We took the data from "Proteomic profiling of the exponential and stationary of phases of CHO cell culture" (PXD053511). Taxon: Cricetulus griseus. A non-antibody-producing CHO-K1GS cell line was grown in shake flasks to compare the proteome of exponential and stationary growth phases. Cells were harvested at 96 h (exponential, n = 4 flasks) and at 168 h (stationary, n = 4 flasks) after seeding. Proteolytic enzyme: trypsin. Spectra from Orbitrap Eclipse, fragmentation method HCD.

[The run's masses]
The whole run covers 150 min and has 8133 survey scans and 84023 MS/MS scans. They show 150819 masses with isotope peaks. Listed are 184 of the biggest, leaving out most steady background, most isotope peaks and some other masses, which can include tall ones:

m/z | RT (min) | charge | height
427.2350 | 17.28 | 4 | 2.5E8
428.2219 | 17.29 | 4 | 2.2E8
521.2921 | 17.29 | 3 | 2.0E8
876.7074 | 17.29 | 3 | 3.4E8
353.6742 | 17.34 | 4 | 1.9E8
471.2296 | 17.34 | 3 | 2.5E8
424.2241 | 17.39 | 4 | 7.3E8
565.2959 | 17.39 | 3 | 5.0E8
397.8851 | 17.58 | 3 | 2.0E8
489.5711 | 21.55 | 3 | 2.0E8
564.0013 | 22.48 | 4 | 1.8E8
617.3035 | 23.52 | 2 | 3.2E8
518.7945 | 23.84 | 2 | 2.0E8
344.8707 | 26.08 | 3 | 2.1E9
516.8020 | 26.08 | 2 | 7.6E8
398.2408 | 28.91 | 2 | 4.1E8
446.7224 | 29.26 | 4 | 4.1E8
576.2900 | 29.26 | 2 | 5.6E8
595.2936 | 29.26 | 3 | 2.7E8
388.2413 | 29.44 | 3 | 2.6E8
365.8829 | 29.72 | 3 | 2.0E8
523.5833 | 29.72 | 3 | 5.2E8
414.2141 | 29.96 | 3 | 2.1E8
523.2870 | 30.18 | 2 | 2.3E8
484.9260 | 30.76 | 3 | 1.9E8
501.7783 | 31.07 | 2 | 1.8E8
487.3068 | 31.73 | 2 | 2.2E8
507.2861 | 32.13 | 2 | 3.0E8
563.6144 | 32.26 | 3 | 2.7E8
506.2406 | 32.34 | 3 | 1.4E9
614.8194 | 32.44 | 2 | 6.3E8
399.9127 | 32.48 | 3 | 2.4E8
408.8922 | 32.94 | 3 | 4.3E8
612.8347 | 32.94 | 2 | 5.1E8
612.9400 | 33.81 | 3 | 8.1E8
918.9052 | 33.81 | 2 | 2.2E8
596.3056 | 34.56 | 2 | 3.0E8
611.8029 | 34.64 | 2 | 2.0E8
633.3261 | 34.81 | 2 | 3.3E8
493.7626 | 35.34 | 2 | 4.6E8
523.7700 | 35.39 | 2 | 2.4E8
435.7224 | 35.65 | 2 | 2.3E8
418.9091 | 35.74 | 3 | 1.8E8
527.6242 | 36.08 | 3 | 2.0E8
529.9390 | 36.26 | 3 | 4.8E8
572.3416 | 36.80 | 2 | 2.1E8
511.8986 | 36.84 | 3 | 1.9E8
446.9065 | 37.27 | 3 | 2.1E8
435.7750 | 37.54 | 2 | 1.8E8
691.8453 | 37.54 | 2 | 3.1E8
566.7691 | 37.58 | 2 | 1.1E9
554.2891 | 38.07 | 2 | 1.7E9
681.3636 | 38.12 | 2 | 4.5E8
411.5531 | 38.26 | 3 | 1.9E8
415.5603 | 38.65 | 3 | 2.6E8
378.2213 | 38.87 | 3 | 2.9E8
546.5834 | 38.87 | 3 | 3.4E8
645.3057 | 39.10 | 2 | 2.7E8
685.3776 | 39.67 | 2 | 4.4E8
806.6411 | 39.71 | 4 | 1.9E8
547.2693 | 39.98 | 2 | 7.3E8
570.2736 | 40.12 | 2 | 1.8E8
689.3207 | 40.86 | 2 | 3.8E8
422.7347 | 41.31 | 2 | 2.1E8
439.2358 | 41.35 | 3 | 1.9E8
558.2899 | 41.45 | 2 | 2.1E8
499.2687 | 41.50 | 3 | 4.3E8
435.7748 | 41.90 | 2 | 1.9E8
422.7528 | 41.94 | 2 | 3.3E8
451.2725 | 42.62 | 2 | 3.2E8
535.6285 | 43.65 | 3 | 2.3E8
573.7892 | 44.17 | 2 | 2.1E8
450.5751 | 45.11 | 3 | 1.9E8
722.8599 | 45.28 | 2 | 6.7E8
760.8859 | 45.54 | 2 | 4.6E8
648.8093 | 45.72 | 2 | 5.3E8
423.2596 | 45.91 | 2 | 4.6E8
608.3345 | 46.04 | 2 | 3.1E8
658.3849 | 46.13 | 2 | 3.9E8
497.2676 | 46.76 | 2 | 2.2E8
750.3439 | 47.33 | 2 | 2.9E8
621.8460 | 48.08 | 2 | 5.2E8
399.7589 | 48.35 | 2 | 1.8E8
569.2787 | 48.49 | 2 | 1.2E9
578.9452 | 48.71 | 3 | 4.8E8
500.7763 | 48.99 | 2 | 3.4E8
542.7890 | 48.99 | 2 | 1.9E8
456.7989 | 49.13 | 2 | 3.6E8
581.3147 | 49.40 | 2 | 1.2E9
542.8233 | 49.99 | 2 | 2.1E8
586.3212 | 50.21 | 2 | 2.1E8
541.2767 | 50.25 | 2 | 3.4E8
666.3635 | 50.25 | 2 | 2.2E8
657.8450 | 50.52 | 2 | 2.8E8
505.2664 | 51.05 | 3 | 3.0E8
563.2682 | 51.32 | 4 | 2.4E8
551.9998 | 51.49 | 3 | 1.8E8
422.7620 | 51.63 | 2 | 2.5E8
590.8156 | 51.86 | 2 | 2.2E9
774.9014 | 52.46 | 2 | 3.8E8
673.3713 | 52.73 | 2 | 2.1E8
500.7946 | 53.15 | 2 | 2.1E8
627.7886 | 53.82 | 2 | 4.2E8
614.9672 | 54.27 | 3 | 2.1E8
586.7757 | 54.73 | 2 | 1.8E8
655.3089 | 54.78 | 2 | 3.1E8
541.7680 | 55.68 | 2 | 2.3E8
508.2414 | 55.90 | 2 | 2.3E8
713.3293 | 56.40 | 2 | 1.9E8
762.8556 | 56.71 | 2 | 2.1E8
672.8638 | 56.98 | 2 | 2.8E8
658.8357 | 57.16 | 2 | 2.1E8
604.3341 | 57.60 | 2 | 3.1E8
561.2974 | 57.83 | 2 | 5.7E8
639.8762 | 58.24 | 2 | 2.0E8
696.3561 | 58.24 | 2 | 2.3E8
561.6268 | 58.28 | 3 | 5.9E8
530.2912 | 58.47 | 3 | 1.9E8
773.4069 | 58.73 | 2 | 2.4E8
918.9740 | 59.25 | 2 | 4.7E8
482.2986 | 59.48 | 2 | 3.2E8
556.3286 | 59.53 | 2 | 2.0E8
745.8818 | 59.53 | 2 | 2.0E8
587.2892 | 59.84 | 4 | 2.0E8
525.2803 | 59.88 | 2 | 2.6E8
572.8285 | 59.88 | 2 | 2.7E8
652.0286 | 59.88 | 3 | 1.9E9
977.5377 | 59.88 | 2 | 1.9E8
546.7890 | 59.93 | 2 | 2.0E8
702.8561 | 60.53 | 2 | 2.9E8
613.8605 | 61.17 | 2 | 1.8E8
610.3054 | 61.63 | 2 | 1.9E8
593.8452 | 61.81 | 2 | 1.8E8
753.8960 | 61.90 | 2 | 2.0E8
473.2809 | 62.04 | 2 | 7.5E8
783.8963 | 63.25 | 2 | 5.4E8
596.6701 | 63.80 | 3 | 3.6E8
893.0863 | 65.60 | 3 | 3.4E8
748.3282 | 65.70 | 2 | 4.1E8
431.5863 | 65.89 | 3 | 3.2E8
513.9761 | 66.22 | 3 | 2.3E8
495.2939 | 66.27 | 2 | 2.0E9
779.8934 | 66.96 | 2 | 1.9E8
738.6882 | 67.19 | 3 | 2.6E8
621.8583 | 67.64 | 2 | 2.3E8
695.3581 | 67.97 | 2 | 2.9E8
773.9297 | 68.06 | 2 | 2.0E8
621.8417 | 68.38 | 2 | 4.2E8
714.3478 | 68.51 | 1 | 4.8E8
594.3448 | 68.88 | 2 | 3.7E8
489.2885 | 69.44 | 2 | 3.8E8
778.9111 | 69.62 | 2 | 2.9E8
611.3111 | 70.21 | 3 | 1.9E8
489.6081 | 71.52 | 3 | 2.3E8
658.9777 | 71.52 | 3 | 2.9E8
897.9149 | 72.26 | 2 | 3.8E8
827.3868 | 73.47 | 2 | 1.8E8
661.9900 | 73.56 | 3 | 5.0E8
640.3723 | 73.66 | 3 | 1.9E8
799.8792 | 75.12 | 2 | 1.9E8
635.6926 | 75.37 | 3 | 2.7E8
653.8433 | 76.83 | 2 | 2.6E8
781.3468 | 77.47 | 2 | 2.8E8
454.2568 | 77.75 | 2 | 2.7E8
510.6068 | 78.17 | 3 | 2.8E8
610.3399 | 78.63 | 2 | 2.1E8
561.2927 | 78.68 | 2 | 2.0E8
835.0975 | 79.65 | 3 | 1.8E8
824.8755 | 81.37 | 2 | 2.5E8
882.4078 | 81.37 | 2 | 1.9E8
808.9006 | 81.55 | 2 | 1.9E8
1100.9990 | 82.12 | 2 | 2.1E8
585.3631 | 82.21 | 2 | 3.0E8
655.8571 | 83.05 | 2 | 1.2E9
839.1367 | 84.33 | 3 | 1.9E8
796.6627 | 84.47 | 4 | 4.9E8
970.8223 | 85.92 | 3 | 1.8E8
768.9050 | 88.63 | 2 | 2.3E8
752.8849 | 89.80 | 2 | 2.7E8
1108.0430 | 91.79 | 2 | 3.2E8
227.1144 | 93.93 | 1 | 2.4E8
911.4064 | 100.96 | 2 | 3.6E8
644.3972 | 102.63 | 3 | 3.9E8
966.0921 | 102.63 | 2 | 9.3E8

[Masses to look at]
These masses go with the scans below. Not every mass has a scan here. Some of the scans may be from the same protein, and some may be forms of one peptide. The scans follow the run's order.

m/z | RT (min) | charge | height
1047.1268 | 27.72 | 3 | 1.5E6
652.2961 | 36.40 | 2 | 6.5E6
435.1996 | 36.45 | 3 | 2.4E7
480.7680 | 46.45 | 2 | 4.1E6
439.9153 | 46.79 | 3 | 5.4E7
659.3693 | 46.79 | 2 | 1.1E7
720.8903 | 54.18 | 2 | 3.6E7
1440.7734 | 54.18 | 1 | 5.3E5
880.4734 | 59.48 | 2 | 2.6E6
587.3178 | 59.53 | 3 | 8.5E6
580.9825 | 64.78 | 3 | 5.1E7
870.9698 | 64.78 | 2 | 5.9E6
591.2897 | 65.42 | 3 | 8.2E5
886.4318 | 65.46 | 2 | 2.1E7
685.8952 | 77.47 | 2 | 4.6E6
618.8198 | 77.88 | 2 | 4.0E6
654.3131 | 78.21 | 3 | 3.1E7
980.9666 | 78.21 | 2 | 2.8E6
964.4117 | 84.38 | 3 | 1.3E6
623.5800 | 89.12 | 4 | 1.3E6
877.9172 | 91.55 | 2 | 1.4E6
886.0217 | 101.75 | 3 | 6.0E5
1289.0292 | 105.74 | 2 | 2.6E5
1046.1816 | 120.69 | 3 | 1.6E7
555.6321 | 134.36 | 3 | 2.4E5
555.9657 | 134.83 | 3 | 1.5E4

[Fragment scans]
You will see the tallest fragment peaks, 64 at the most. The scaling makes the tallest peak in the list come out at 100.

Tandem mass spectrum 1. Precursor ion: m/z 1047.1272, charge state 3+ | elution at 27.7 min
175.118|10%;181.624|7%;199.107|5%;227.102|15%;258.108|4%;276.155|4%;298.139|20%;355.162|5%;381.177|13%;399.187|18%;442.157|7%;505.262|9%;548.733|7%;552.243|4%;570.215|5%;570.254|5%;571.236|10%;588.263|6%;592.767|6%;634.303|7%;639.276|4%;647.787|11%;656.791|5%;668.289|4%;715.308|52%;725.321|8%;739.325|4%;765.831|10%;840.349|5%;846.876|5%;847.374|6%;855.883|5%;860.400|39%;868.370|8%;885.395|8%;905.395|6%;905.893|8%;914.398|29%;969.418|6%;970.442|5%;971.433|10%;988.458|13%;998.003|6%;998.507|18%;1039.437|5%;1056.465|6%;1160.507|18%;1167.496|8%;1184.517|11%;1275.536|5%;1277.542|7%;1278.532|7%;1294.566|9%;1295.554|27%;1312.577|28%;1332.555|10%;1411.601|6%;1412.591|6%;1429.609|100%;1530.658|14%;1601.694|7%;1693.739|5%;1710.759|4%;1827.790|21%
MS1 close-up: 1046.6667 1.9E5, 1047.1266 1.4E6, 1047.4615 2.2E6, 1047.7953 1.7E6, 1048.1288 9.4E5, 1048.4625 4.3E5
Possible peptides:
- QESKDPAEGNGAQPEATPGDGDQPEETQEK (prob. 0.99)
Protein: Neutral alpha-glucosidase AB (Ganab, A0A8C2MU62)
Fragment ions: internal TP = 199.11 | internal PE = 227.10 | b2 = 258.11 | y2 = 276.16 | internal PAE = 298.14 | internal QPE = 355.16 | internal PEAT = 399.19 | internal PGDGD = 442.16 | y4 = 505.26 | b11-NH3²⁺ = 548.73 | y9²⁺ = 552.24 | internal PGDGDQ = 570.22 | b5-H2O = 570.25 | b5-NH3 = 571.24 | b5 = 588.26 | b12²⁺ = 592.77 | y5 = 634.30 | b13-H2O²⁺ = 647.79 | b13²⁺ = 656.79 | b6-NH3 = 668.29 | y13²⁺ = 715.31 | b7-NH3 = 739.33 | y14²⁺ = 765.83 | b17-H2O²⁺ = 846.88 | b17-NH3²⁺ = 847.37 | b17²⁺ = 855.88 | y7 = 860.40 | b8-NH3 = 868.37 | b8 = 885.40 | y17-H2O²⁺ = 905.40 | y17-NH3²⁺ = 905.89 | y17²⁺ = 914.40 | y18-H2O²⁺ = 969.42 | y8-H2O = 970.44 | y8-NH3 = 971.43 | y8 = 988.46 | b10-NH3 = 1039.44 | b10 = 1056.47 | y10 = 1160.51 | b12-NH3 = 1167.50 | b12 = 1184.52 | y11 = 1275.54 | b13-H2O = 1294.57 | b13-NH3 = 1295.55 | b13 = 1312.58 | y12 = 1332.56 | y13-H2O = 1411.60 | y13-NH3 = 1412.59 | y13 = 1429.61 | y14 = 1530.66 | y15 = 1601.69 | b17-NH3 = 1693.74 | b17 = 1710.76 | y17 = 1827.79

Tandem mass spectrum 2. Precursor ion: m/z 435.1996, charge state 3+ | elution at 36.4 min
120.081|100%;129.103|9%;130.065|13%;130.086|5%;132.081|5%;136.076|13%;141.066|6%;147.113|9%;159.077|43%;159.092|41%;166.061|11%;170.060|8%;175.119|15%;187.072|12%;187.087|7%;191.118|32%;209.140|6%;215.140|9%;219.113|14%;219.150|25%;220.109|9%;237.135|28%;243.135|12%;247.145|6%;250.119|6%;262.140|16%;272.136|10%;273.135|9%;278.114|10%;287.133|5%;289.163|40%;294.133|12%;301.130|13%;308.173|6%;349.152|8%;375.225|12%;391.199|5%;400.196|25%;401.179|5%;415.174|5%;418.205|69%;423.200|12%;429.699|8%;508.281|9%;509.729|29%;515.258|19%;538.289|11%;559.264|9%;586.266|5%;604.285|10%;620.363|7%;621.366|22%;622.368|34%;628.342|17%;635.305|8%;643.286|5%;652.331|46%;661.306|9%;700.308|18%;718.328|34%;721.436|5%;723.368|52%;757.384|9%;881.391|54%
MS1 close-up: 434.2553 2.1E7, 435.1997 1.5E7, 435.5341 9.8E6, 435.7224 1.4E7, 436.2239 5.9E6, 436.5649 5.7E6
Possible peptides:
- DAVHYGGWENR (prob. 0.99)
Protein: Neutral alpha-glucosidase AB (Ganab, A0A8C2MU62)
Fragment ions: immonium Y = 136.08 | a2 = 159.08 | immonium W = 159.09 | y1 = 175.12 | b2 = 187.07 | internal VH-CO = 209.14 | internal VH = 237.14 | y2-NH3 = 272.14 | internal HY-CO = 273.14 | internal YGG = 278.11 | y2 = 289.16 | y4-NH3²⁺ = 294.13 | internal HY = 301.13 | internal AVH = 308.17 | y3-H2O = 400.20 | y3-NH3 = 401.18 | internal HYGG = 415.17 | y3 = 418.21 | b4 = 423.20 | y8²⁺ = 509.73 | y9²⁺ = 559.26 | b5 = 586.27 | y4 = 604.29 | b6 = 643.29 | y5 = 661.31 | b7 = 700.31 | y6 = 718.33 | y7 = 881.39
Apparently also in the isolation window: FANYIDK (2+), giving y1 = 147.11 | b2 = 219.11 | y2 = 262.14 | y3 = 375.23 | y4 = 538.29 | y5 = 652.33 | y6 = 723.37

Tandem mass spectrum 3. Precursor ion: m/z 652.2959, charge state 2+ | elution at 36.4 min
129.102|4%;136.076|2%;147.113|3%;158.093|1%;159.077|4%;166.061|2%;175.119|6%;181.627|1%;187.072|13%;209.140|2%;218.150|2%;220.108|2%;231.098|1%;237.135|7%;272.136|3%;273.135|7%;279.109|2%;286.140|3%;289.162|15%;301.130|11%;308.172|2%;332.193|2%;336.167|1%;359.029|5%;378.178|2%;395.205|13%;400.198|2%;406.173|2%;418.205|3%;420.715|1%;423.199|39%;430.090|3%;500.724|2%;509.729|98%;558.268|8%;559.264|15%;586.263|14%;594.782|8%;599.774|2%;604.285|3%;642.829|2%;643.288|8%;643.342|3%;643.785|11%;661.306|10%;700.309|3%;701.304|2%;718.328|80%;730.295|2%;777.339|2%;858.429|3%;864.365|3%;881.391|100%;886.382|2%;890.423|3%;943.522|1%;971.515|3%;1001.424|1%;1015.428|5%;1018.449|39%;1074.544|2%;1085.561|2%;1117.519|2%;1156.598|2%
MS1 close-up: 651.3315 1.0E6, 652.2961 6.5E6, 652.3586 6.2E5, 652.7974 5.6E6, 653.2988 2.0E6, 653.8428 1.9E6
The same neutral mass as scan 2, in a different charge state and at about the same time. The peaks in common include that scan's y2, y3, y4, y5, y6, y7, y8²⁺ and y9²⁺.
Possible peptides:
- DAVHYGGWENR (prob. 0.99)
Protein: Neutral alpha-glucosidase AB (Ganab, A0A8C2MU62)
Fragment ions: immonium Y = 136.08 | y1-NH3 = 158.09 | a2 = 159.08 | y1 = 175.12 | b2 = 187.07 | internal VH-CO = 209.14 | internal VH = 237.14 | y2-NH3 = 272.14 | internal HY-CO = 273.14 | b3 = 286.14 | y2 = 289.16 | internal HY = 301.13 | internal AVH = 308.17 | a4 = 395.21 | y3-H2O = 400.20 | y3 = 418.21 | b4 = 423.20 | y8-H2O²⁺ = 500.72 | y8²⁺ = 509.73 | a5 = 558.27 | y9²⁺ = 559.26 | b5 = 586.26 | y10²⁺ = 594.78 | y4 = 604.29 | b6 = 643.29 | parent-NH3²⁺ = 643.79 | y5 = 661.31 | b7 = 700.31 | y6-NH3 = 701.30 | y6 = 718.33 | y7-NH3 = 864.37 | y7 = 881.39 | b8 = 886.38 | y8-NH3 = 1001.42 | b9 = 1015.43 | y8 = 1018.45 | y9 = 1117.52

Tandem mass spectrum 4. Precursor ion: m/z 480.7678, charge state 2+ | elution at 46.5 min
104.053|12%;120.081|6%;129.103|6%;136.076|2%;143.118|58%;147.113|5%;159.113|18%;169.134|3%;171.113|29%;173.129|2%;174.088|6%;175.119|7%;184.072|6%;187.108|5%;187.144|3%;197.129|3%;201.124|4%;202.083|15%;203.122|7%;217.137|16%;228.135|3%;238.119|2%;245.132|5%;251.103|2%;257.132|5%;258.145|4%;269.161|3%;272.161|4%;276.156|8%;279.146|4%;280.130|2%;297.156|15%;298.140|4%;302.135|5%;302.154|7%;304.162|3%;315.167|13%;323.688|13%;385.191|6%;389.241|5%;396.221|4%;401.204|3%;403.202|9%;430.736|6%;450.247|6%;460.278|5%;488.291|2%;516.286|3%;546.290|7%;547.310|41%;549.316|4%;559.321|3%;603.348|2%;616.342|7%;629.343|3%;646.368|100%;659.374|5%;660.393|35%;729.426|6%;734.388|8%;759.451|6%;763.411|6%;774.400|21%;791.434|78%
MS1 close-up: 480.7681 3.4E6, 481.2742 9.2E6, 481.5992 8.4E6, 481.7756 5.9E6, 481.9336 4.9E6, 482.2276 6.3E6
Possible peptides:
- NSIPVFQR (prob. 0.99)
Protein: Neutral alpha-glucosidase AB (Ganab, A0A8C2MU62)
Fragment ions: immonium F = 120.08 | a2 = 174.09 | y1 = 175.12 | b2-H2O = 184.07 | b2 = 202.08 | b3-H2O = 297.16 | b3-NH3 = 298.14 | b3 = 315.17 | y5²⁺ = 323.69 | y3 = 450.25 | y4 = 549.32 | y5-NH3 = 629.34 | y5 = 646.37 | y6 = 759.45

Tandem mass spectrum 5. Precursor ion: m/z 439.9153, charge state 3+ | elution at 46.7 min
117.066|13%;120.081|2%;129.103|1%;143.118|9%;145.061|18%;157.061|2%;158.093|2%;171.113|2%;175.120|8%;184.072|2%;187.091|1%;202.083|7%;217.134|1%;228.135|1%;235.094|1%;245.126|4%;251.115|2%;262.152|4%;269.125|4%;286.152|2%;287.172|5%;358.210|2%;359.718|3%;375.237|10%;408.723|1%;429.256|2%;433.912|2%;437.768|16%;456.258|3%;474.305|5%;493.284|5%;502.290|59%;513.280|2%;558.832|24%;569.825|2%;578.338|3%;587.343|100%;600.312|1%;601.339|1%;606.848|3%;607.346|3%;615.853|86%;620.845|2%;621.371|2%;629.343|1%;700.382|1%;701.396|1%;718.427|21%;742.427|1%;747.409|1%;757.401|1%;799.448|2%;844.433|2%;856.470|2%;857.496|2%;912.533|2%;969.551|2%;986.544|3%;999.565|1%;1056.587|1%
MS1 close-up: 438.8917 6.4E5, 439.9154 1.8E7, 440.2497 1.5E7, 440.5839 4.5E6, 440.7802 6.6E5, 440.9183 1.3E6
Possible peptides:
- SGGIERPFVLSR (prob. 0.99)
Protein: Neutral alpha-glucosidase AB (Ganab, A0A8C2MU62)
Fragment ions: a2 = 117.07 | immonium F = 120.08 | internal GI-CO = 143.12 | b2 = 145.06 | y1-NH3 = 158.09 | internal GI = 171.11 | y1 = 175.12 | b3-H2O = 184.07 | b3 = 202.08 | internal GGI = 228.14 | y2-NH3 = 245.13 | y2 = 262.15 | internal ER = 286.15 | y3-NH3 = 358.21 | y6²⁺ = 359.72 | y3 = 375.24 | y7-NH3²⁺ = 429.26 | parent-H2O³⁺ = 433.91 | y7²⁺ = 437.77 | internal GIER = 456.26 | y4 = 474.31 | y8-H2O²⁺ = 493.28 | y8²⁺ = 502.29 | y9²⁺ = 558.83 | y10-H2O²⁺ = 578.34 | y10²⁺ = 587.34 | b6 = 600.31 | y11-H2O²⁺ = 606.85 | y11-NH3²⁺ = 607.35 | y11²⁺ = 615.85 | y5 = 621.37 | y6-NH3 = 701.40 | y6 = 718.43 | b8 = 844.43 | y7-NH3 = 857.50 | y8-NH3 = 986.54 | b10 = 1056.59

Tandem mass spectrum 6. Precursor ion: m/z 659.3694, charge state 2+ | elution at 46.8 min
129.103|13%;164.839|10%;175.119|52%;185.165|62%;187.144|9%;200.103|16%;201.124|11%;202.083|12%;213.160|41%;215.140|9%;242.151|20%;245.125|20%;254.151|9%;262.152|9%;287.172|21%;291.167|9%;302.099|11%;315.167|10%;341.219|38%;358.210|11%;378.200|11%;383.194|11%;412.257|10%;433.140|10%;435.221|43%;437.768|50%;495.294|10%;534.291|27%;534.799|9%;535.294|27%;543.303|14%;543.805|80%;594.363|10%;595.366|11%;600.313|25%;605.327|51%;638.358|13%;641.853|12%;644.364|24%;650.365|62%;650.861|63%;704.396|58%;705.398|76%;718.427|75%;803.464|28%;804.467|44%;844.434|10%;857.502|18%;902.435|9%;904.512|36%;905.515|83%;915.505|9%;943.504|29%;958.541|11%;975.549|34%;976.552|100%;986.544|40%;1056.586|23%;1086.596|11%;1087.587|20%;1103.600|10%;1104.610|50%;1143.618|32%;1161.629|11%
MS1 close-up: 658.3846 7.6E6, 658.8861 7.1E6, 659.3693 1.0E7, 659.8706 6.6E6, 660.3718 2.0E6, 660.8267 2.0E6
Same neutral mass as scan 5, at another charge and at about the same time. Recurring here: scan 5's b3, b6, b8, b10, y1, y2, y6 and y7²⁺.
Possible peptides:
- SGGIERPFVLSR (prob. 0.99)
Protein: Neutral alpha-glucosidase AB (Ganab, A0A8C2MU62)
Fragment ions: y1 = 175.12 | b3 = 202.08 | y2-NH3 = 245.13 | y2 = 262.15 | a4 = 287.17 | b4 = 315.17 | y3-NH3 = 358.21 | y7²⁺ = 437.77 | b6 = 600.31 | parent-H2O²⁺ = 650.37 | parent-NH3²⁺ = 650.86 | y6 = 718.43 | b8 = 844.43 | y7-NH3 = 857.50 | a9 = 915.51 | b9 = 943.50 | y8-NH3 = 986.54 | b10 = 1056.59 | b11 = 1143.62
Apparently also in the isolation window: VLQATVVAVGSGSK (2+), giving b2 = 213.16 | y3 = 291.17 | b3 = 341.22 | y4 = 378.20 | b4 = 412.26 | y5 = 435.22 | y6 = 534.29 | y7 = 605.33 | y8 = 704.40 | y9 = 803.46 | y10 = 904.51 | y11 = 975.55

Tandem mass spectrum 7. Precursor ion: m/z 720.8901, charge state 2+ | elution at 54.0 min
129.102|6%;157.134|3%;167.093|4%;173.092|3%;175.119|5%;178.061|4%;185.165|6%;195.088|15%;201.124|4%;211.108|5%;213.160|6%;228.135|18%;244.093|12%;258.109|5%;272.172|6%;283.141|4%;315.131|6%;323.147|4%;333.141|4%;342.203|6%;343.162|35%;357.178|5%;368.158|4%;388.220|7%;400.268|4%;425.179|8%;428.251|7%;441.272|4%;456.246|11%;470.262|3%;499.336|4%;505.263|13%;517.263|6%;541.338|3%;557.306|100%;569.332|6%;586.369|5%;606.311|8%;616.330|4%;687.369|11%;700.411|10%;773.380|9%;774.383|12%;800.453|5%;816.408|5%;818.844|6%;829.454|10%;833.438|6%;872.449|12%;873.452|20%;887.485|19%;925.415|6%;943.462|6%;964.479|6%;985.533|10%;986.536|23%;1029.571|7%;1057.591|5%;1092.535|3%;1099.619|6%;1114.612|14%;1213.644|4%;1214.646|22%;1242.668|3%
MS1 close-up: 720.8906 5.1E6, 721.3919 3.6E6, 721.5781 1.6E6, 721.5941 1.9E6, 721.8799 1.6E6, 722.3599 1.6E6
Possible peptides:
- VQDILVTDPPTSR (prob. 0.99)
Protein: Neutral alpha-glucosidase AB (Ganab, A0A8C2MU62)
Fragment ions: y1 = 175.12 | b2-NH3 = 211.11 | b2 = 228.14 | internal DIL = 342.20 | b3 = 343.16 | internal QDI = 357.18 | a4 = 428.25 | internal DILV = 441.27 | b4 = 456.25 | internal QDIL = 470.26 | a5 = 541.34 | y5 = 557.31 | b5 = 569.33 | y7 = 773.38 | y8 = 872.45 | y9 = 985.53 | y11 = 1213.64

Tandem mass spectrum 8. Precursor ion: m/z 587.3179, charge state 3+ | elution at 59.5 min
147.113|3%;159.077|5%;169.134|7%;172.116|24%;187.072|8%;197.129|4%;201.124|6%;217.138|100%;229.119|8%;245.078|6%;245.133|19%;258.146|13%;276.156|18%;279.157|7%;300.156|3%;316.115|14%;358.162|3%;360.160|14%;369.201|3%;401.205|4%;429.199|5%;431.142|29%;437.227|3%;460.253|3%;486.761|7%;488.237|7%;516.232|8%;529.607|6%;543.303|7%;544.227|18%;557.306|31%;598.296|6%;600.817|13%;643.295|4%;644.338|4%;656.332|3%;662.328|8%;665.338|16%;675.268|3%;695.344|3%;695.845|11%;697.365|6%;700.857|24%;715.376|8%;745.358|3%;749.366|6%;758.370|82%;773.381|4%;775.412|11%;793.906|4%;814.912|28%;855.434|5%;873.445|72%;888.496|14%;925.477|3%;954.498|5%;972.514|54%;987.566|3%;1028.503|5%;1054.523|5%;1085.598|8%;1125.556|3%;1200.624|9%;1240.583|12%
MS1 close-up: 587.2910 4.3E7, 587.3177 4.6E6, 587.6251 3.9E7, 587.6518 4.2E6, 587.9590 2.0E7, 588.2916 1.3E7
Against scan 7, this peptide measures about 319.17 Da heavier. Recurring here: scan 7's y5 and y7. Shifted by that mass: that scan's b3 to 662.33 (b5 here), b4 to 775.41 (b6 here), b5 to 888.50 (b7 here).
Possible peptides:
- YRVQDILVTDPPTSR (prob. 0.90)
Protein: Neutral alpha-glucosidase AB (Ganab, A0A8C2MU62)
Fragment ions: y5²⁺ = 279.16 | y4 = 460.25 | y5 = 557.31 | b5 = 662.33 | y7 = 773.38 | b6 = 775.41 | b7 = 888.50 | b8 = 987.57
Apparently also in the isolation window: MLDAEDIVGTARPDEK (3+), giving y1 = 147.11 | b2 = 245.13 | y2 = 276.16 | b3 = 360.16 | y4 = 488.24 | y5 = 644.34 | b6 = 675.27 | y6 = 715.38 | y8 = 873.45 | y9 = 972.51 | y10 = 1085.60 | y11 = 1200.62

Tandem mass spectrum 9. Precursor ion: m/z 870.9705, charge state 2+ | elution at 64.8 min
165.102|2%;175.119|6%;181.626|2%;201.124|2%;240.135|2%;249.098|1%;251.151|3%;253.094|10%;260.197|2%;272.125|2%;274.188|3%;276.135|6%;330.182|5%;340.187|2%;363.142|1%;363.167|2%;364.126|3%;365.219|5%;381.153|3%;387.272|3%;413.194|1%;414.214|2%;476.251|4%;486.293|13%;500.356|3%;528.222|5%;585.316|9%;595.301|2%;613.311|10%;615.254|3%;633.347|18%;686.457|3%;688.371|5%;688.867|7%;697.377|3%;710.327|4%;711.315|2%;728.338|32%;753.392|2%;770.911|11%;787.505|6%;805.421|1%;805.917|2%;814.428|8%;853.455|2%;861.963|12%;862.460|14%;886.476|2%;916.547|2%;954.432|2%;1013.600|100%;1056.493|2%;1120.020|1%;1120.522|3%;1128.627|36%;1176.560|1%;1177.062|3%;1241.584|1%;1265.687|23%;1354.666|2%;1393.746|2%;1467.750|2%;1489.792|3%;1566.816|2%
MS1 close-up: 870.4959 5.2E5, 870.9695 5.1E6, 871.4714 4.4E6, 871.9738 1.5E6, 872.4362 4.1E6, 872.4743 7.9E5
Possible peptides:
- LSFQHDPETSVLIVR (prob. 0.99)
Protein: Neutral alpha-glucosidase AB (Ganab, A0A8C2MU62)
Fragment ions: y1 = 175.12 | b2 = 201.12 | internal HD = 253.09 | y2 = 274.19 | internal FQ = 276.14 | b3-H2O = 330.18 | internal SFQ = 363.17 | internal QHD = 381.15 | y3 = 387.27 | b7²⁺ = 413.19 | b4 = 476.25 | y4 = 500.36 | internal FQHD = 528.22 | a5 = 585.32 | b5-H2O = 595.30 | b5 = 613.31 | y11²⁺ = 633.35 | y6 = 686.46 | y12-H2O²⁺ = 688.37 | y12-NH3²⁺ = 688.87 | y12²⁺ = 697.38 | b6-H2O = 710.33 | b6-NH3 = 711.32 | b6 = 728.34 | y13²⁺ = 770.91 | y7 = 787.51 | y14-H2O²⁺ = 805.42 | y14-NH3²⁺ = 805.92 | y14²⁺ = 814.43 | parent-H2O²⁺ = 861.96 | parent-NH3²⁺ = 862.46 | y8 = 916.55 | b8 = 954.43 | y9 = 1013.60 | y10 = 1128.63 | b11 = 1241.58 | y11 = 1265.69 | b12 = 1354.67 | y12 = 1393.75 | b13 = 1467.75 | b14 = 1566.82

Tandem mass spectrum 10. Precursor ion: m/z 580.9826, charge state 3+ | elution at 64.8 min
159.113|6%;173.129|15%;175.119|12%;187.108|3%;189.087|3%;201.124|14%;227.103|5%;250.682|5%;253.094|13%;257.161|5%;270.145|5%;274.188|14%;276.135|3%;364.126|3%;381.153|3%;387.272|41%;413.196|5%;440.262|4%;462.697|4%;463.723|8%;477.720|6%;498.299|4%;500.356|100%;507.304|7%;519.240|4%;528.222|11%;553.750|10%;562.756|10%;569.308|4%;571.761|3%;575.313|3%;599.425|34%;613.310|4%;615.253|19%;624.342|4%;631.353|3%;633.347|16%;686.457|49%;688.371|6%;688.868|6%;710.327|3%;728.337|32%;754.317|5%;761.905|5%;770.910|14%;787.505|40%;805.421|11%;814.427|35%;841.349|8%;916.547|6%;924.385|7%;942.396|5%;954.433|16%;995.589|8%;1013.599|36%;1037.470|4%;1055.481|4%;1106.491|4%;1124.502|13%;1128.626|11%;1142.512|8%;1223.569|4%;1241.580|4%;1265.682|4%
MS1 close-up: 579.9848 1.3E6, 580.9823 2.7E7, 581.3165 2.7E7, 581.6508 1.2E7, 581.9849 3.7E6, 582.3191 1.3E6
Same neutral mass as scan 9, at another charge and at about the same time. The peaks in common include scan 9's y7, y8, y9, y10, y11, y11²⁺, y13²⁺ and y14²⁺.
Possible peptides:
- LSFQHDPETSVLIVR (prob. 0.99)
Protein: Neutral alpha-glucosidase AB (Ganab, A0A8C2MU62)
Fragment ions: internal SV-CO = 159.11 | a2 = 173.13 | y1 = 175.12 | internal SV = 187.11 | internal TS = 189.09 | b2 = 201.12 | internal PE = 227.10 | y4²⁺ = 250.68 | internal HD = 253.09 | y2-NH3 = 257.16 | y2 = 274.19 | internal FQ = 276.14 | internal QHD = 381.15 | y3 = 387.27 | b7²⁺ = 413.20 | b8²⁺ = 477.72 | y9-H2O²⁺ = 498.30 | y4 = 500.36 | y9²⁺ = 507.30 | b9-H2O²⁺ = 519.24 | internal FQHD = 528.22 | b10-H2O²⁺ = 562.76 | b10²⁺ = 571.76 | y5 = 599.43 | b5 = 613.31 | y11-H2O²⁺ = 624.34 | y11²⁺ = 633.35 | y6 = 686.46 | y12-H2O²⁺ = 688.37 | y12-NH3²⁺ = 688.87 | b6-H2O = 710.33 | b6 = 728.34 | y13-H2O²⁺ = 761.91 | y13²⁺ = 770.91 | y7 = 787.51 | y14-H2O²⁺ = 805.42 | y14²⁺ = 814.43 | y8 = 916.55 | b8 = 954.43 | y9-H2O = 995.59 | y9 = 1013.60 | b9-H2O = 1037.47 | b9 = 1055.48 | b10-H2O = 1124.50 | y10 = 1128.63 | b10 = 1142.51 | b11-H2O = 1223.57 | b11 = 1241.58 | y11 = 1265.68

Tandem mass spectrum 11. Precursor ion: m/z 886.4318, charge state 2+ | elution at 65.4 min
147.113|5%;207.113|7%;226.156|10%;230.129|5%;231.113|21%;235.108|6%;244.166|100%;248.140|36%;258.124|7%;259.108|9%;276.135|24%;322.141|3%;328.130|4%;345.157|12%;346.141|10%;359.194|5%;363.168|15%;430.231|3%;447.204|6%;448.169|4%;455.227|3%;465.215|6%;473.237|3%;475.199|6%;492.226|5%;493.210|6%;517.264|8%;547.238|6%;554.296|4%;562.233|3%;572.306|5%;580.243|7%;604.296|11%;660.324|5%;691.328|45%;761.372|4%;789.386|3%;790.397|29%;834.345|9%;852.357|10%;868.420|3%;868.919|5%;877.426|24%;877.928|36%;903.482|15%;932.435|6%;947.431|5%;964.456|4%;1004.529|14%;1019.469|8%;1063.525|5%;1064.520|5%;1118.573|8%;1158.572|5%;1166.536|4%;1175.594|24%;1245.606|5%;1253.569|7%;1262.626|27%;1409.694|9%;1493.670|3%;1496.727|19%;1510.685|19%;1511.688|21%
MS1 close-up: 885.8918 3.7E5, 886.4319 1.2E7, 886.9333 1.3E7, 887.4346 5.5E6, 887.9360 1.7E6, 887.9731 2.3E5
Possible peptides:
- QFSFSGNTLVSSSADPK (prob. 0.99)
Protein: Neutral alpha-glucosidase AB (Ganab, A0A8C2MU62)
Fragment ions: y1 = 147.11 | internal FS-CO = 207.11 | y2-H2O = 226.16 | internal FS = 235.11 | y2 = 244.17 | a2 = 248.14 | b2-H2O = 258.12 | b2-NH3 = 259.11 | b2 = 276.14 | internal SFS = 322.14 | b3-H2O = 345.16 | b3-NH3 = 346.14 | y3 = 359.19 | b3 = 363.17 | y4 = 430.23 | b4-H2O = 492.23 | b4-NH3 = 493.21 | y5 = 517.26 | b5-NH3 = 580.24 | y6 = 604.30 | y7 = 691.33 | y8 = 790.40 | b8-NH3 = 852.36 | parent-H2O²⁺ = 877.43 | parent-H2O²⁺ iso1 = 877.93 | y9 = 903.48 | b9-H2O = 964.46 | y10 = 1004.53 | b10-H2O = 1063.53 | b10-H2O iso1 = 1064.52 | y11 = 1118.57 | y12-NH3 = 1158.57 | y12 = 1175.59 | y13-NH3 = 1245.61 | y13 = 1262.63 | y14 = 1409.69 | y15 = 1496.73 | b15-H2O = 1510.69 | b15-H2O iso1 = 1511.69

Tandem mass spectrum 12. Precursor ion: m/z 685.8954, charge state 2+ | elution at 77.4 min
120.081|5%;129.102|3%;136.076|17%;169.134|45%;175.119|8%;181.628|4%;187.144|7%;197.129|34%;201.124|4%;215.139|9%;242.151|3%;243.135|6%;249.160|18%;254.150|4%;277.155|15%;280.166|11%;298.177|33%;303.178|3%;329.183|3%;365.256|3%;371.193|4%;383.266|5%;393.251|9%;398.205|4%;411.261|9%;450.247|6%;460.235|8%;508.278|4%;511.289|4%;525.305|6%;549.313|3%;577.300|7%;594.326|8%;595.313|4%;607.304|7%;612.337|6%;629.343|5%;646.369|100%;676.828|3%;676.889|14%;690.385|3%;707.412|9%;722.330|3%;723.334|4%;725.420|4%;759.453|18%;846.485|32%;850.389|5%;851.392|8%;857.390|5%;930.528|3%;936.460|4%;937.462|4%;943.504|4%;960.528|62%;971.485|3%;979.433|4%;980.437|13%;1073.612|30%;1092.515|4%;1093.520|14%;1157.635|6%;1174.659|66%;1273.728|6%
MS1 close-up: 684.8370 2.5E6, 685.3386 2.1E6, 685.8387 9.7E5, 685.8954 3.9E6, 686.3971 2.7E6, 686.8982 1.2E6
Against scan 4, the neutral mass is about 410.26 Da heavier. The peaks in common include scan 4's y1, y3, y4, y5 and y6. Moved by the same mass: that scan's b2 to 612.34 (b6 here), b3 to 725.42 (b7 here).
Possible peptides:
- PVTLNSIPVFQR (prob. 0.99)
Protein: Neutral alpha-glucosidase AB (Ganab, A0A8C2MU62)
Fragment ions: immonium F = 120.08 | a2 = 169.13 | y1 = 175.12 | internal TL-CO = 187.14 | b2 = 197.13 | internal VT = 201.12 | internal TL = 215.14 | b3-H2O = 280.17 | b3 = 298.18 | y2 = 303.18 | internal TLN = 329.18 | a4 = 383.27 | b4-H2O = 393.25 | b4 = 411.26 | y3 = 450.25 | b5-NH3 = 508.28 | b5 = 525.31 | y4 = 549.31 | b6-H2O = 594.33 | b6-NH3 = 595.31 | b6 = 612.34 | y5-NH3 = 629.34 | y5 = 646.37 | parent-H2O²⁺ = 676.89 | b7-H2O = 707.41 | b7 = 725.42 | y6 = 759.45 | y7 = 846.49 | y8-NH3 = 943.50 | y8 = 960.53 | y9 = 1073.61 | y10-NH3 = 1157.64 | y10 = 1174.66 | y11 = 1273.73

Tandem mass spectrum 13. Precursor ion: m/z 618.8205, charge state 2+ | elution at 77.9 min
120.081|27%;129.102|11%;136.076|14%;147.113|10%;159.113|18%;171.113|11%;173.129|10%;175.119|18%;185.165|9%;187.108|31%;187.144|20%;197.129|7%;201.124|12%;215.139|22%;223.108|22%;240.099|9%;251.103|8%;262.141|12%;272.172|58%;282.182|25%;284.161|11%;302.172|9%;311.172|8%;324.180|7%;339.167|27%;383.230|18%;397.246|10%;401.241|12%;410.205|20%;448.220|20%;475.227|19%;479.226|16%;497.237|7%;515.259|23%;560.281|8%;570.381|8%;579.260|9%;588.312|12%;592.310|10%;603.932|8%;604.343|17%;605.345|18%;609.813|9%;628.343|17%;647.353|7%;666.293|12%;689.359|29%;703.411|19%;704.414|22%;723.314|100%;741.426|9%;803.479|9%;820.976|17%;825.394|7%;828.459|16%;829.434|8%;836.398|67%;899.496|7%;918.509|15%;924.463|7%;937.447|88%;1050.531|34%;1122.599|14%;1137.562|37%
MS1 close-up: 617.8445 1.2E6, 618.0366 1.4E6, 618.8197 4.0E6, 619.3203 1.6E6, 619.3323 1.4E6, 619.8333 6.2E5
Possible peptides:
- VSLTLGSMWDK (prob. 0.99)
Protein: Neutral alpha-glucosidase AB (Ganab, A0A8C2MU62)
Fragment ions: y1-H2O = 129.10 | y1 = 147.11 | a2 = 159.11 | internal LG = 171.11 | internal SL-CO = 173.13 | b2 = 187.11 | internal LT-CO = 187.14 | internal LT-H2O = 197.13 | internal SL = 201.12 | internal LT = 215.14 | y2 = 262.14 | b3-H2O = 282.18 | internal SLT-H2O = 284.16 | internal SLT = 302.17 | b4-H2O = 383.23 | b4 = 401.24 | y3 = 448.22 | y10-H2O²⁺ = 560.28 | y4 = 579.26 | parent-H2O²⁺ = 609.81 | y5 = 666.29 | y6 = 723.31 | y7 = 836.40 | y8 = 937.45 | y9 = 1050.53 | y10 = 1137.56

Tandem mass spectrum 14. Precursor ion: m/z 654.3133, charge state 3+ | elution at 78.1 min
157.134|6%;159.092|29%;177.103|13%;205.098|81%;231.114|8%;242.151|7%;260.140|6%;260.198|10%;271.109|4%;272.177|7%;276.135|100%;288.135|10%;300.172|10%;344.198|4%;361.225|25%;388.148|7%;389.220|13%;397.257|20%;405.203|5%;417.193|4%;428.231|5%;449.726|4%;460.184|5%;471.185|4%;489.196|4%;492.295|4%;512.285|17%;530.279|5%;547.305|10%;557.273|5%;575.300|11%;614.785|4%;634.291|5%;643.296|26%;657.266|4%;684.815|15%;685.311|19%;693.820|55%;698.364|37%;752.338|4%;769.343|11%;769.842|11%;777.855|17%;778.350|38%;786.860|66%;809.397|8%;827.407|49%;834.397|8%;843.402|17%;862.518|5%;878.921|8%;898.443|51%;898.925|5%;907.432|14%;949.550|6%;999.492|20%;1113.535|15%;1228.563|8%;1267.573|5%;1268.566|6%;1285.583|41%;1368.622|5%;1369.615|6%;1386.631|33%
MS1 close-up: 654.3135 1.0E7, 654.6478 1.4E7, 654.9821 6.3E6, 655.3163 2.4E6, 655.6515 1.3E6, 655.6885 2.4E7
Possible peptides:
- FGALWTGDNTAEWDHLK (prob. 0.99)
Protein: Neutral alpha-glucosidase AB (Ganab, A0A8C2MU62)
Fragment ions: immonium W = 159.09 | a2 = 177.10 | b2 = 205.10 | internal GAL = 242.15 | internal WT-CO = 260.14 | y2 = 260.20 | internal LW-CO = 272.18 | b3 = 276.14 | internal WT = 288.14 | internal LW = 300.17 | a4 = 361.23 | internal TGDN = 388.15 | b4 = 389.22 | y3 = 397.26 | y6-H2O²⁺ = 405.20 | internal GALW = 428.23 | y7²⁺ = 449.73 | internal WTGD = 460.18 | y4 = 512.29 | a5 = 547.31 | y9²⁺ = 557.27 | b5 = 575.30 | y10²⁺ = 614.79 | y11-H2O²⁺ = 634.29 | y11²⁺ = 643.30 | y12-H2O²⁺ = 684.82 | y12-NH3²⁺ = 685.31 | y12²⁺ = 693.82 | y5 = 698.36 | y13-H2O²⁺ = 777.86 | y13-NH3²⁺ = 778.35 | y13²⁺ = 786.86 | y6-H2O = 809.40 | y6 = 827.41 | y14-H2O²⁺ = 834.40 | y14²⁺ = 843.40 | y15²⁺ = 878.92 | y7 = 898.44 | y16-NH3²⁺ = 898.93 | y16²⁺ = 907.43 | y8 = 999.49 | y9 = 1113.54 | y10 = 1228.56 | y11-H2O = 1267.57 | y11-NH3 = 1268.57 | y11 = 1285.58 | y12-H2O = 1368.62 | y12-NH3 = 1369.62 | y12 = 1386.63

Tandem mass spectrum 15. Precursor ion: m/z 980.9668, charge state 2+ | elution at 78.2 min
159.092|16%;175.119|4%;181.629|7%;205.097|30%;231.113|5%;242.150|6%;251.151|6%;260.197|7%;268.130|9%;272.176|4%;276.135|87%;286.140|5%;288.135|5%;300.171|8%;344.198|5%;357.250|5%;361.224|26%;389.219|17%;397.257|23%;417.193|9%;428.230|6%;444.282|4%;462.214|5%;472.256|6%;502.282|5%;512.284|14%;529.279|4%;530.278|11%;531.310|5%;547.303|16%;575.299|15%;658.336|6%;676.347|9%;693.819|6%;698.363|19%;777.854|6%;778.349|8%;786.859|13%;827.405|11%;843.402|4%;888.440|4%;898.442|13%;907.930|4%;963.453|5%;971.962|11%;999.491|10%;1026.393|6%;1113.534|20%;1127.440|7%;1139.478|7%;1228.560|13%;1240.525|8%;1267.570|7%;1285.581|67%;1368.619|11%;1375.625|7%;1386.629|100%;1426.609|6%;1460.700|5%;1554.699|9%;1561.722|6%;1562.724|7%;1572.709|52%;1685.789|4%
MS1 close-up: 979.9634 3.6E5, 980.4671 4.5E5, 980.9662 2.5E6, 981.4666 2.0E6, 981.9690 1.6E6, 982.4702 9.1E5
Same neutral mass as scan 14, in a different charge state and at about the same time. Shared peaks include scan 14's y8, y9, y10, y11, y12, y12²⁺, y13²⁺ and y14²⁺.
Possible peptides:
- FGALWTGDNTAEWDHLK (prob. 0.99)
Protein: Neutral alpha-glucosidase AB (Ganab, A0A8C2MU62)
Fragment ions: immonium W = 159.09 | b2 = 205.10 | internal GAL = 242.15 | internal HL = 251.15 | y2 = 260.20 | internal LW-CO = 272.18 | b3 = 276.14 | internal WT = 288.14 | internal LW = 300.17 | a4 = 361.22 | b4 = 389.22 | y3 = 397.26 | internal GALW = 428.23 | internal ALWT = 472.26 | y4 = 512.28 | a5 = 547.30 | b5 = 575.30 | b6-H2O = 658.34 | b6 = 676.35 | y12²⁺ = 693.82 | y5 = 698.36 | y13-H2O²⁺ = 777.85 | y13-NH3²⁺ = 778.35 | y13²⁺ = 786.86 | y6 = 827.41 | y14²⁺ = 843.40 | y7 = 898.44 | parent-H2O²⁺ = 971.96 | y8 = 999.49 | y9 = 1113.53 | y10 = 1228.56 | y11-H2O = 1267.57 | y11 = 1285.58 | y12-H2O = 1368.62 | y12 = 1386.63 | y13-H2O = 1554.70 | y13 = 1572.71 | y14 = 1685.79

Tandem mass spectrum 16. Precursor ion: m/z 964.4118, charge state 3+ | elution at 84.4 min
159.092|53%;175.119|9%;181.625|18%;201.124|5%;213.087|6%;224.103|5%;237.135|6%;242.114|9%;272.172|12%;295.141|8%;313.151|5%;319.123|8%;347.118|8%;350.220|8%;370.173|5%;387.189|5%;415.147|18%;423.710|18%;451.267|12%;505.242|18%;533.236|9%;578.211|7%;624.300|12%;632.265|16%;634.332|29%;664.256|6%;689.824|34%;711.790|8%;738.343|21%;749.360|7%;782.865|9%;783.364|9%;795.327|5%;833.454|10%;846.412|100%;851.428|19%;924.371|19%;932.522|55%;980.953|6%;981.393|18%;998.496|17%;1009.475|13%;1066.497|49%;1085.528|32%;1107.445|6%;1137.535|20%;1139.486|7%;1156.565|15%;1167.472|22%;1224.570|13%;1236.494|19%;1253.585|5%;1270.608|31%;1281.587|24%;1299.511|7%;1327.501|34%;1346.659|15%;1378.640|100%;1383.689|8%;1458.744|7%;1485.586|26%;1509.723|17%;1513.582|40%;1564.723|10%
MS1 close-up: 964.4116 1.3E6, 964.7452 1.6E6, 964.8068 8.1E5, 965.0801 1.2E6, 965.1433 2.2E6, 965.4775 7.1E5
Possible peptides:
- TRDGSDYEGWC[+57.0215]WPGSAGYPDFTNPR (prob. 0.99)
Protein: Neutral alpha-glucosidase AB (Ganab, A0A8C2MU62)
Fragment ions: immonium W = 159.09 | y1 = 175.12 | internal PD = 213.09 | internal PGS-H2O = 224.10 | internal PGS = 242.11 | y2 = 272.17 | internal TNP-H2O = 295.14 | internal TNP = 313.15 | internal WC[+57.0215]-CO = 319.12 | internal WC[+57.0215] = 347.12 | internal PGSAG = 370.17 | y7²⁺ = 423.71 | y8²⁺ = 505.24 | internal PGSAGY = 533.24 | b6 = 632.27 | y5 = 634.33 | b11²⁺ = 664.26 | y13²⁺ = 689.82 | y6 = 749.36 | y14²⁺ = 782.87 | y14²⁺ iso1 = 783.36 | b7 = 795.33 | y7 = 846.41 | b8 = 924.37 | b9 = 981.39 | y8 = 1009.48 | y9 = 1066.50 | y10 = 1137.54 | b10 = 1167.47 | y11 = 1224.57 | y12 = 1281.59 | a11 = 1299.51 | b11 = 1327.50 | y13 = 1378.64 | a12 = 1485.59 | b12 = 1513.58 | y14 = 1564.72

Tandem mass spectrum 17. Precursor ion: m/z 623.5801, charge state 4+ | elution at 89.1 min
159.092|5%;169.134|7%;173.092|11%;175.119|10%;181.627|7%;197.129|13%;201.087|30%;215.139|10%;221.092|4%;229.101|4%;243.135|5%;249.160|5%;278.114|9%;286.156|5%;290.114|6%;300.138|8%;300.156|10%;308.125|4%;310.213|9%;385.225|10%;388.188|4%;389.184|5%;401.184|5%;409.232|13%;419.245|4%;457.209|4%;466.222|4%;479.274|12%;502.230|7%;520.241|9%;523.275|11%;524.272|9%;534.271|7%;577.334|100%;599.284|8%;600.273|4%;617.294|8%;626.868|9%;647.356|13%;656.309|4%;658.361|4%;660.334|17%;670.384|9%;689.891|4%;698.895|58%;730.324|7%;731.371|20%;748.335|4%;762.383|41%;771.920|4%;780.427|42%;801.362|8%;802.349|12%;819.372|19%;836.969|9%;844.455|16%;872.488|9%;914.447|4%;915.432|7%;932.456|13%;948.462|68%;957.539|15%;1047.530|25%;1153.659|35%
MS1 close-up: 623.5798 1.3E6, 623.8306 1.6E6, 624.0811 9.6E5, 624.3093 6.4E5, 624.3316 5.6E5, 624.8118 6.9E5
Possible peptides:
- ELYNPMALYGSVPVLLAHNPHR (prob. 0.99)
Protein: Neutral alpha-glucosidase AB (Ganab, A0A8C2MU62)
Fragment ions: internal VP-CO = 169.13 | y1 = 175.12 | internal VP = 197.13 | a2 = 215.14 | internal YG = 221.09 | internal PM = 229.10 | b2 = 243.14 | internal YN = 278.11 | internal YGS-H2O = 290.11 | internal PMA = 300.14 | internal YGS = 308.13 | internal PVL = 310.21 | y10³⁺ = 385.23 | b3-H2O = 388.19 | y3 = 409.23 | y8²⁺ = 479.27 | b4-H2O = 502.23 | b4 = 520.24 | y4 = 523.28 | y10²⁺ = 577.33 | b5-H2O = 599.28 | b5-NH3 = 600.27 | b5 = 617.29 | y11²⁺ = 626.87 | y5 = 660.33 | y12²⁺ = 670.38 | y13-H2O²⁺ = 689.89 | y13²⁺ = 698.90 | b6-H2O = 730.32 | y6 = 731.37 | b6 = 748.34 | y14-NH3²⁺ = 771.92 | y14²⁺ = 780.43 | b7-H2O = 801.36 | b7-NH3 = 802.35 | b7 = 819.37 | y15²⁺ = 836.97 | y7 = 844.46 | y16²⁺ = 872.49 | b8-H2O = 914.45 | b8-NH3 = 915.43 | b8 = 932.46 | y8 = 957.54 | y10 = 1153.66

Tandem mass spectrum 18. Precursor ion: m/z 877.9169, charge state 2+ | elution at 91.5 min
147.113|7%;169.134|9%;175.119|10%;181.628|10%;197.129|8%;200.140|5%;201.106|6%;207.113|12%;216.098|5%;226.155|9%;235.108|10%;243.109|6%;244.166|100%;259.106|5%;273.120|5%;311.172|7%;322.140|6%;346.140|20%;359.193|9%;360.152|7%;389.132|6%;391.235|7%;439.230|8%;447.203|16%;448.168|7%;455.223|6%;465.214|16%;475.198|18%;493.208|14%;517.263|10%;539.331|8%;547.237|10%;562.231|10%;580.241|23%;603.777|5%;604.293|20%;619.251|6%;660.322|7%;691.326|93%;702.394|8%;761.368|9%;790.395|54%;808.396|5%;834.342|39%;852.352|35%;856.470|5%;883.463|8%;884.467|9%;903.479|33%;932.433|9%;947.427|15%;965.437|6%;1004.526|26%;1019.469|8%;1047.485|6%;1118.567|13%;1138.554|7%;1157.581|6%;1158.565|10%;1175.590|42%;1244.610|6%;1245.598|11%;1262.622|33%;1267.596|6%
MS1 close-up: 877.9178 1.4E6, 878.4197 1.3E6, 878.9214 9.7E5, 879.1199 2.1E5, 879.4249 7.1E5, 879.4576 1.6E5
Relative to scan 11, the neutral mass is about 17.03 Da lighter. Recurring here: scan 11's y6, y7, y8, y9, y10, y11, y12 and y13. Moved by the same mass: scan 11's b2 to 259.11, b3 to 346.14.
Possible peptides:
- [-17.0265]-QFSFSGNTLVSSSADPK (prob. 0.99)
Protein: Neutral alpha-glucosidase AB (Ganab, A0A8C2MU62)
Fragment ions: y1 = 147.11 | internal FS-CO = 207.11 | internal NT = 216.10 | y2-H2O = 226.16 | internal FS = 235.11 | y2 = 244.17 | b2 = 259.11 | internal GNT = 273.12 | internal SFS = 322.14 | b3 = 346.14 | y3 = 359.19 | internal SGNT = 360.15 | a4 = 465.21 | b4-H2O = 475.20 | b4 = 493.21 | y5 = 517.26 | b5-H2O = 562.23 | b5 = 580.24 | y6 = 604.29 | b6-H2O = 619.25 | y7 = 691.33 | y8 = 790.40 | b8-H2O = 834.34 | b8 = 852.35 | y9 = 903.48 | b9-H2O = 947.43 | b9 = 965.44 | y10 = 1004.53 | b10-NH3 = 1047.49 | y11 = 1118.57 | y12-H2O = 1157.58 | y12-NH3 = 1158.57 | y12 = 1175.59 | y13-H2O = 1244.61 | y13-NH3 = 1245.60 | y13 = 1262.62

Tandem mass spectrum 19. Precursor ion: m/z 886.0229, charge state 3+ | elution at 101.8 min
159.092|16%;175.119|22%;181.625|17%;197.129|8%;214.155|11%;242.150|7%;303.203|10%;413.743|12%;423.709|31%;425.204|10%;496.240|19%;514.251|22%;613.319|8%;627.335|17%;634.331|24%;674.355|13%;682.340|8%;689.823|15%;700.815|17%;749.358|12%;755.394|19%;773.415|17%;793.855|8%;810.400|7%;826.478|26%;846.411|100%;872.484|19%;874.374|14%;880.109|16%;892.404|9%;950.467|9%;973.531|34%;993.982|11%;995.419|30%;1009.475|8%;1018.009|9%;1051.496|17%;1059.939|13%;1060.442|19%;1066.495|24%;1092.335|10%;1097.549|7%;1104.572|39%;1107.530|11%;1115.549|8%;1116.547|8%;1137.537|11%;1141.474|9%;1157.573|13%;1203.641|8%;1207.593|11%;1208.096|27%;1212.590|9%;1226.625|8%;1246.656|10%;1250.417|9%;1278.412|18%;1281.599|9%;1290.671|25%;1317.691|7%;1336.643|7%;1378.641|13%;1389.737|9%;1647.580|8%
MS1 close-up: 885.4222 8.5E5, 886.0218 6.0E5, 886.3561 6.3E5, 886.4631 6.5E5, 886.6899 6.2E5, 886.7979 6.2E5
Relative to scan 16, this peptide measures about 235.17 Da lighter. Recurring here: scan 16's y6, y7, y7²⁺, y8, y9, y10, y13 and y13²⁺. Moved by the same mass: that scan's b11 to 1092.34 (b9 here), b12 to 1278.41 (b10 here).
Possible peptides:
- DGSDYEGWC[+57.0215]WPGSAGYPDFTNPR + a sodium ion in place of a proton (+21.982 Da) (site open) (prob. 0.90)
Protein: Neutral alpha-glucosidase AB (Ganab, A0A8C2MU62)
Fragment ions: immonium W = 159.09 | y1 = 175.12 | y7²⁺ = 423.71 | y8-H2O²⁺ = 496.24 | y5 = 634.33 | y13²⁺ = 689.82 | y6 = 749.36 | y7 = 846.41 | y8 = 1009.48 | y18²⁺ = 1059.94 | y18²⁺ iso1 = 1060.44 | y9 = 1066.50 | b9 = 1092.34 | y10 = 1137.54 | y19²⁺ = 1141.47 | a10 = 1250.42 | b10 = 1278.41 | y13 = 1378.64 | b15 = 1647.58

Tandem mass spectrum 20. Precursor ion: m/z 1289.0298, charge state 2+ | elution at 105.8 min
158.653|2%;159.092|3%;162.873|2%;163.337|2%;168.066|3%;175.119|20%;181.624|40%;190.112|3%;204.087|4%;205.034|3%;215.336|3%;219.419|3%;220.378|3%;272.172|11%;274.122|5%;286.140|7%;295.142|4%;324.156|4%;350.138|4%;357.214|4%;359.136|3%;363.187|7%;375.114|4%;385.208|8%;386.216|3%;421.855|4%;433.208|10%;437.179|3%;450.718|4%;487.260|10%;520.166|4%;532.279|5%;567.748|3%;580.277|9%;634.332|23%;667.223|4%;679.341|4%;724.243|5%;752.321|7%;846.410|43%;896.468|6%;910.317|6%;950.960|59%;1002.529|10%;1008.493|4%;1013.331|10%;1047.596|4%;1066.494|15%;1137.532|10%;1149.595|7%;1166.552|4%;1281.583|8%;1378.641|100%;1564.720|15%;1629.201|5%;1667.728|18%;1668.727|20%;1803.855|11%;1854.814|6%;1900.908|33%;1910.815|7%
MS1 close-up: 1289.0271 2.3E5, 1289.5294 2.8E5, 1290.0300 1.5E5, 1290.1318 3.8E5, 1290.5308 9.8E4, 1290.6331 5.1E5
Against scan 19, this peptide measures about 79.00 Da lighter. The peaks in common include that scan's y1, y5, y7, y9, y10 and y13. Moved by the same mass: that scan's b9 to 1013.33.
Possible peptides:
- DGSDYEGWCWPGSAGYPDFTNPR (prob. 0.99)
Protein: Neutral alpha-glucosidase AB (Ganab, A0A8C2MU62)
Fragment ions: immonium W = 159.09 | y1 = 175.12 | y2 = 272.17 | internal YEG = 350.14 | b4 = 375.11 | y3 = 386.22 | y4 = 487.26 | b5-H2O = 520.17 | y5 = 634.33 | b6 = 667.22 | b7 = 724.24 | y7 = 846.41 | b8 = 910.32 | b9 = 1013.33 | y9 = 1066.49 | y10 = 1137.53 | y12 = 1281.58 | y13 = 1378.64 | y14 = 1564.72 | y15 = 1667.73 | y15 iso1 = 1668.73 | y17 = 1910.82

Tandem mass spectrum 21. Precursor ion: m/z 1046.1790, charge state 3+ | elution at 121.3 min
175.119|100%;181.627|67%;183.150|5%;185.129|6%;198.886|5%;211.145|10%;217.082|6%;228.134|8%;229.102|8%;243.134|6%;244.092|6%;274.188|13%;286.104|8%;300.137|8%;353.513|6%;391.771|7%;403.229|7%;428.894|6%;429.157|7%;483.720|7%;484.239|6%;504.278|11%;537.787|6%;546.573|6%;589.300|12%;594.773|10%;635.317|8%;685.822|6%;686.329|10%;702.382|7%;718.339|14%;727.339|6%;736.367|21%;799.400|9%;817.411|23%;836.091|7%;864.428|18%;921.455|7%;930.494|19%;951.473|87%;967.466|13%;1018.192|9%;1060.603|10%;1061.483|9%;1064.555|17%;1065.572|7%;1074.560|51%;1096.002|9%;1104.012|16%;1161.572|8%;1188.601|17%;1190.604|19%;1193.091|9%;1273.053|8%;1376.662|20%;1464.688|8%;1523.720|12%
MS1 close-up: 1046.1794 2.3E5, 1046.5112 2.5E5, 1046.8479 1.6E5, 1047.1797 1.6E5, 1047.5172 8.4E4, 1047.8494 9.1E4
Possible peptides: unidentified
A peptide near this m/z would explain some peaks: AFADALEVIPMALSENSGMNPIQTMTEVR (3+), giving y1 = 175.12 | y2 = 274.19 | y3 = 403.23 | y4 = 504.28 | b6 = 589.30 | y5 = 635.32 | b7 = 718.34 | y6 = 736.37 | b8 = 817.41 | y7 = 864.43 | b9 = 930.49 | y9 = 1074.56 | y10 = 1188.60 | y12 = 1376.66

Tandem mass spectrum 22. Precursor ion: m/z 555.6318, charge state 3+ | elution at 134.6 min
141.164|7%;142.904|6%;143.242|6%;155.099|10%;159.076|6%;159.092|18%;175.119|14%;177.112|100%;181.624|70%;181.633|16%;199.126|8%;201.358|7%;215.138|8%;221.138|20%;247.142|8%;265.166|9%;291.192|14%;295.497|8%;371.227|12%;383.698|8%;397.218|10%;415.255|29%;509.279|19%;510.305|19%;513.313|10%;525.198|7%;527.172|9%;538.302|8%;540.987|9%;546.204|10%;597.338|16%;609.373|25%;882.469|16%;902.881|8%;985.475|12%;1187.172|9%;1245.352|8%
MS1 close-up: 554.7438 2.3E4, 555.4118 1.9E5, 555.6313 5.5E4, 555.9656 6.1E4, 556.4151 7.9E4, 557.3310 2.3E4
Possible peptides:
- KPGINVASDWSIHLQ (prob. 0.90)
Protein: Neutral alpha-glucosidase AB (Ganab, A0A8C2MU62)
Fragment ions: immonium W = 159.09 | b5-NH3²⁺ = 247.14 | b3-H2O = 265.17 | y6-NH3²⁺ = 383.70 | y3 = 397.22 | b5 = 510.31 | y5 = 597.34 | b6 = 609.37 | b9 = 882.47 | y8 = 985.48

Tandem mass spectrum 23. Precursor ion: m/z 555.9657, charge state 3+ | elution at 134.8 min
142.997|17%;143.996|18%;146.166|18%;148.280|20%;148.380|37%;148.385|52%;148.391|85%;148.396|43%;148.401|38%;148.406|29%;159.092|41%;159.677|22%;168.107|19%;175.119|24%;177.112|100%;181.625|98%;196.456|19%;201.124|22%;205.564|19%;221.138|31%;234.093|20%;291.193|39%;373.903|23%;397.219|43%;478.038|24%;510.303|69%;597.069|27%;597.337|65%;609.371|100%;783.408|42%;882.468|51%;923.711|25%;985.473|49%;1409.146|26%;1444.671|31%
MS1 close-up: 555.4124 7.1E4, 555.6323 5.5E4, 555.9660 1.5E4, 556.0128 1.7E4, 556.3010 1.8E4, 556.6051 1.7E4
Possible peptides:
- KPGINVASDWSIHLQ at M+1 (prob. 0.90)
Protein: Neutral alpha-glucosidase AB (Ganab, A0A8C2MU62)
Fragment ions: immonium W = 159.09 | y3 = 397.22 | b5 = 510.30 | y5 = 597.34 | b6 = 609.37 | y6 = 783.41 | b9 = 882.47 | y8 = 985.47

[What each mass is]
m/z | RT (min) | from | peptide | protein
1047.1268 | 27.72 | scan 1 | QESKDPAEGNGAQPEATPGDGDQPEETQEK | Ganab
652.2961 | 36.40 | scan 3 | DAVHYGGWENR | Ganab
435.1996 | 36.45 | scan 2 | DAVHYGGWENR | Ganab
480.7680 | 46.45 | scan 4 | NSIPVFQR | Ganab
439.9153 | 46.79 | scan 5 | SGGIERPFVLSR | Ganab
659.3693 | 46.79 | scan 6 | SGGIERPFVLSR | Ganab
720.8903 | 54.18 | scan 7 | VQDILVTDPPTSR | Ganab
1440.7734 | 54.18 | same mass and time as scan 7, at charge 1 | VQDILVTDPPTSR | Ganab
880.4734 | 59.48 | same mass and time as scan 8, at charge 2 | YRVQDILVTDPPTSR | Ganab
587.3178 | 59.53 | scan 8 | YRVQDILVTDPPTSR | Ganab
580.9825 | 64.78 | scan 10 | LSFQHDPETSVLIVR | Ganab
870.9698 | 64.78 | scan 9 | LSFQHDPETSVLIVR | Ganab
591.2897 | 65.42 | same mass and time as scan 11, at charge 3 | QFSFSGNTLVSSSADPK | Ganab
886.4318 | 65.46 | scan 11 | QFSFSGNTLVSSSADPK | Ganab
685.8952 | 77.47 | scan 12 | PVTLNSIPVFQR | Ganab
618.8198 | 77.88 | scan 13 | VSLTLGSMWDK | Ganab
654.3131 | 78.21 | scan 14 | FGALWTGDNTAEWDHLK | Ganab
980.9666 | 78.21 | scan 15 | FGALWTGDNTAEWDHLK | Ganab
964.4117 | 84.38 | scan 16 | TRDGSDYEGWC[+57.0215]WPGSAGYPDFTNPR | Ganab
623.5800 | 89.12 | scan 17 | ELYNPMALYGSVPVLLAHNPHR | Ganab
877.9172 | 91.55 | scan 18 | [-17.0265]-QFSFSGNTLVSSSADPK | Ganab
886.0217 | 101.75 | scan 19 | DGSDYEGWC[+57.0215]WPGSAGYPDFTNPR with a sodium ion in place of a proton (+21.982 Da); the site is not settled | Ganab
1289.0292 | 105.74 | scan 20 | DGSDYEGWCWPGSAGYPDFTNPR | Ganab
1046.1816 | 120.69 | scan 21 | no label | -
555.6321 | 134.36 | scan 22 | KPGINVASDWSIHLQ | Ganab
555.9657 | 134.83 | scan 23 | KPGINVASDWSIHLQ at M+1 | Ganab

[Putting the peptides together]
- Scans 1, 2, 3, 4, 5, 6, 7, 8, 9, 10, 11, 12, 13, 14, 15, 16, 17, 18, 19, 20, 22 and 23: 15 peptides of Neutral alpha-glucosidase AB (Ganab, A0A8C2MU62). These scans cover residues 113-127, 192-202, 210-239, 310-331, 514-538, 581-591, 613-624, 633-649, 816-827, 886-902 and 937-966 of its 966 residues.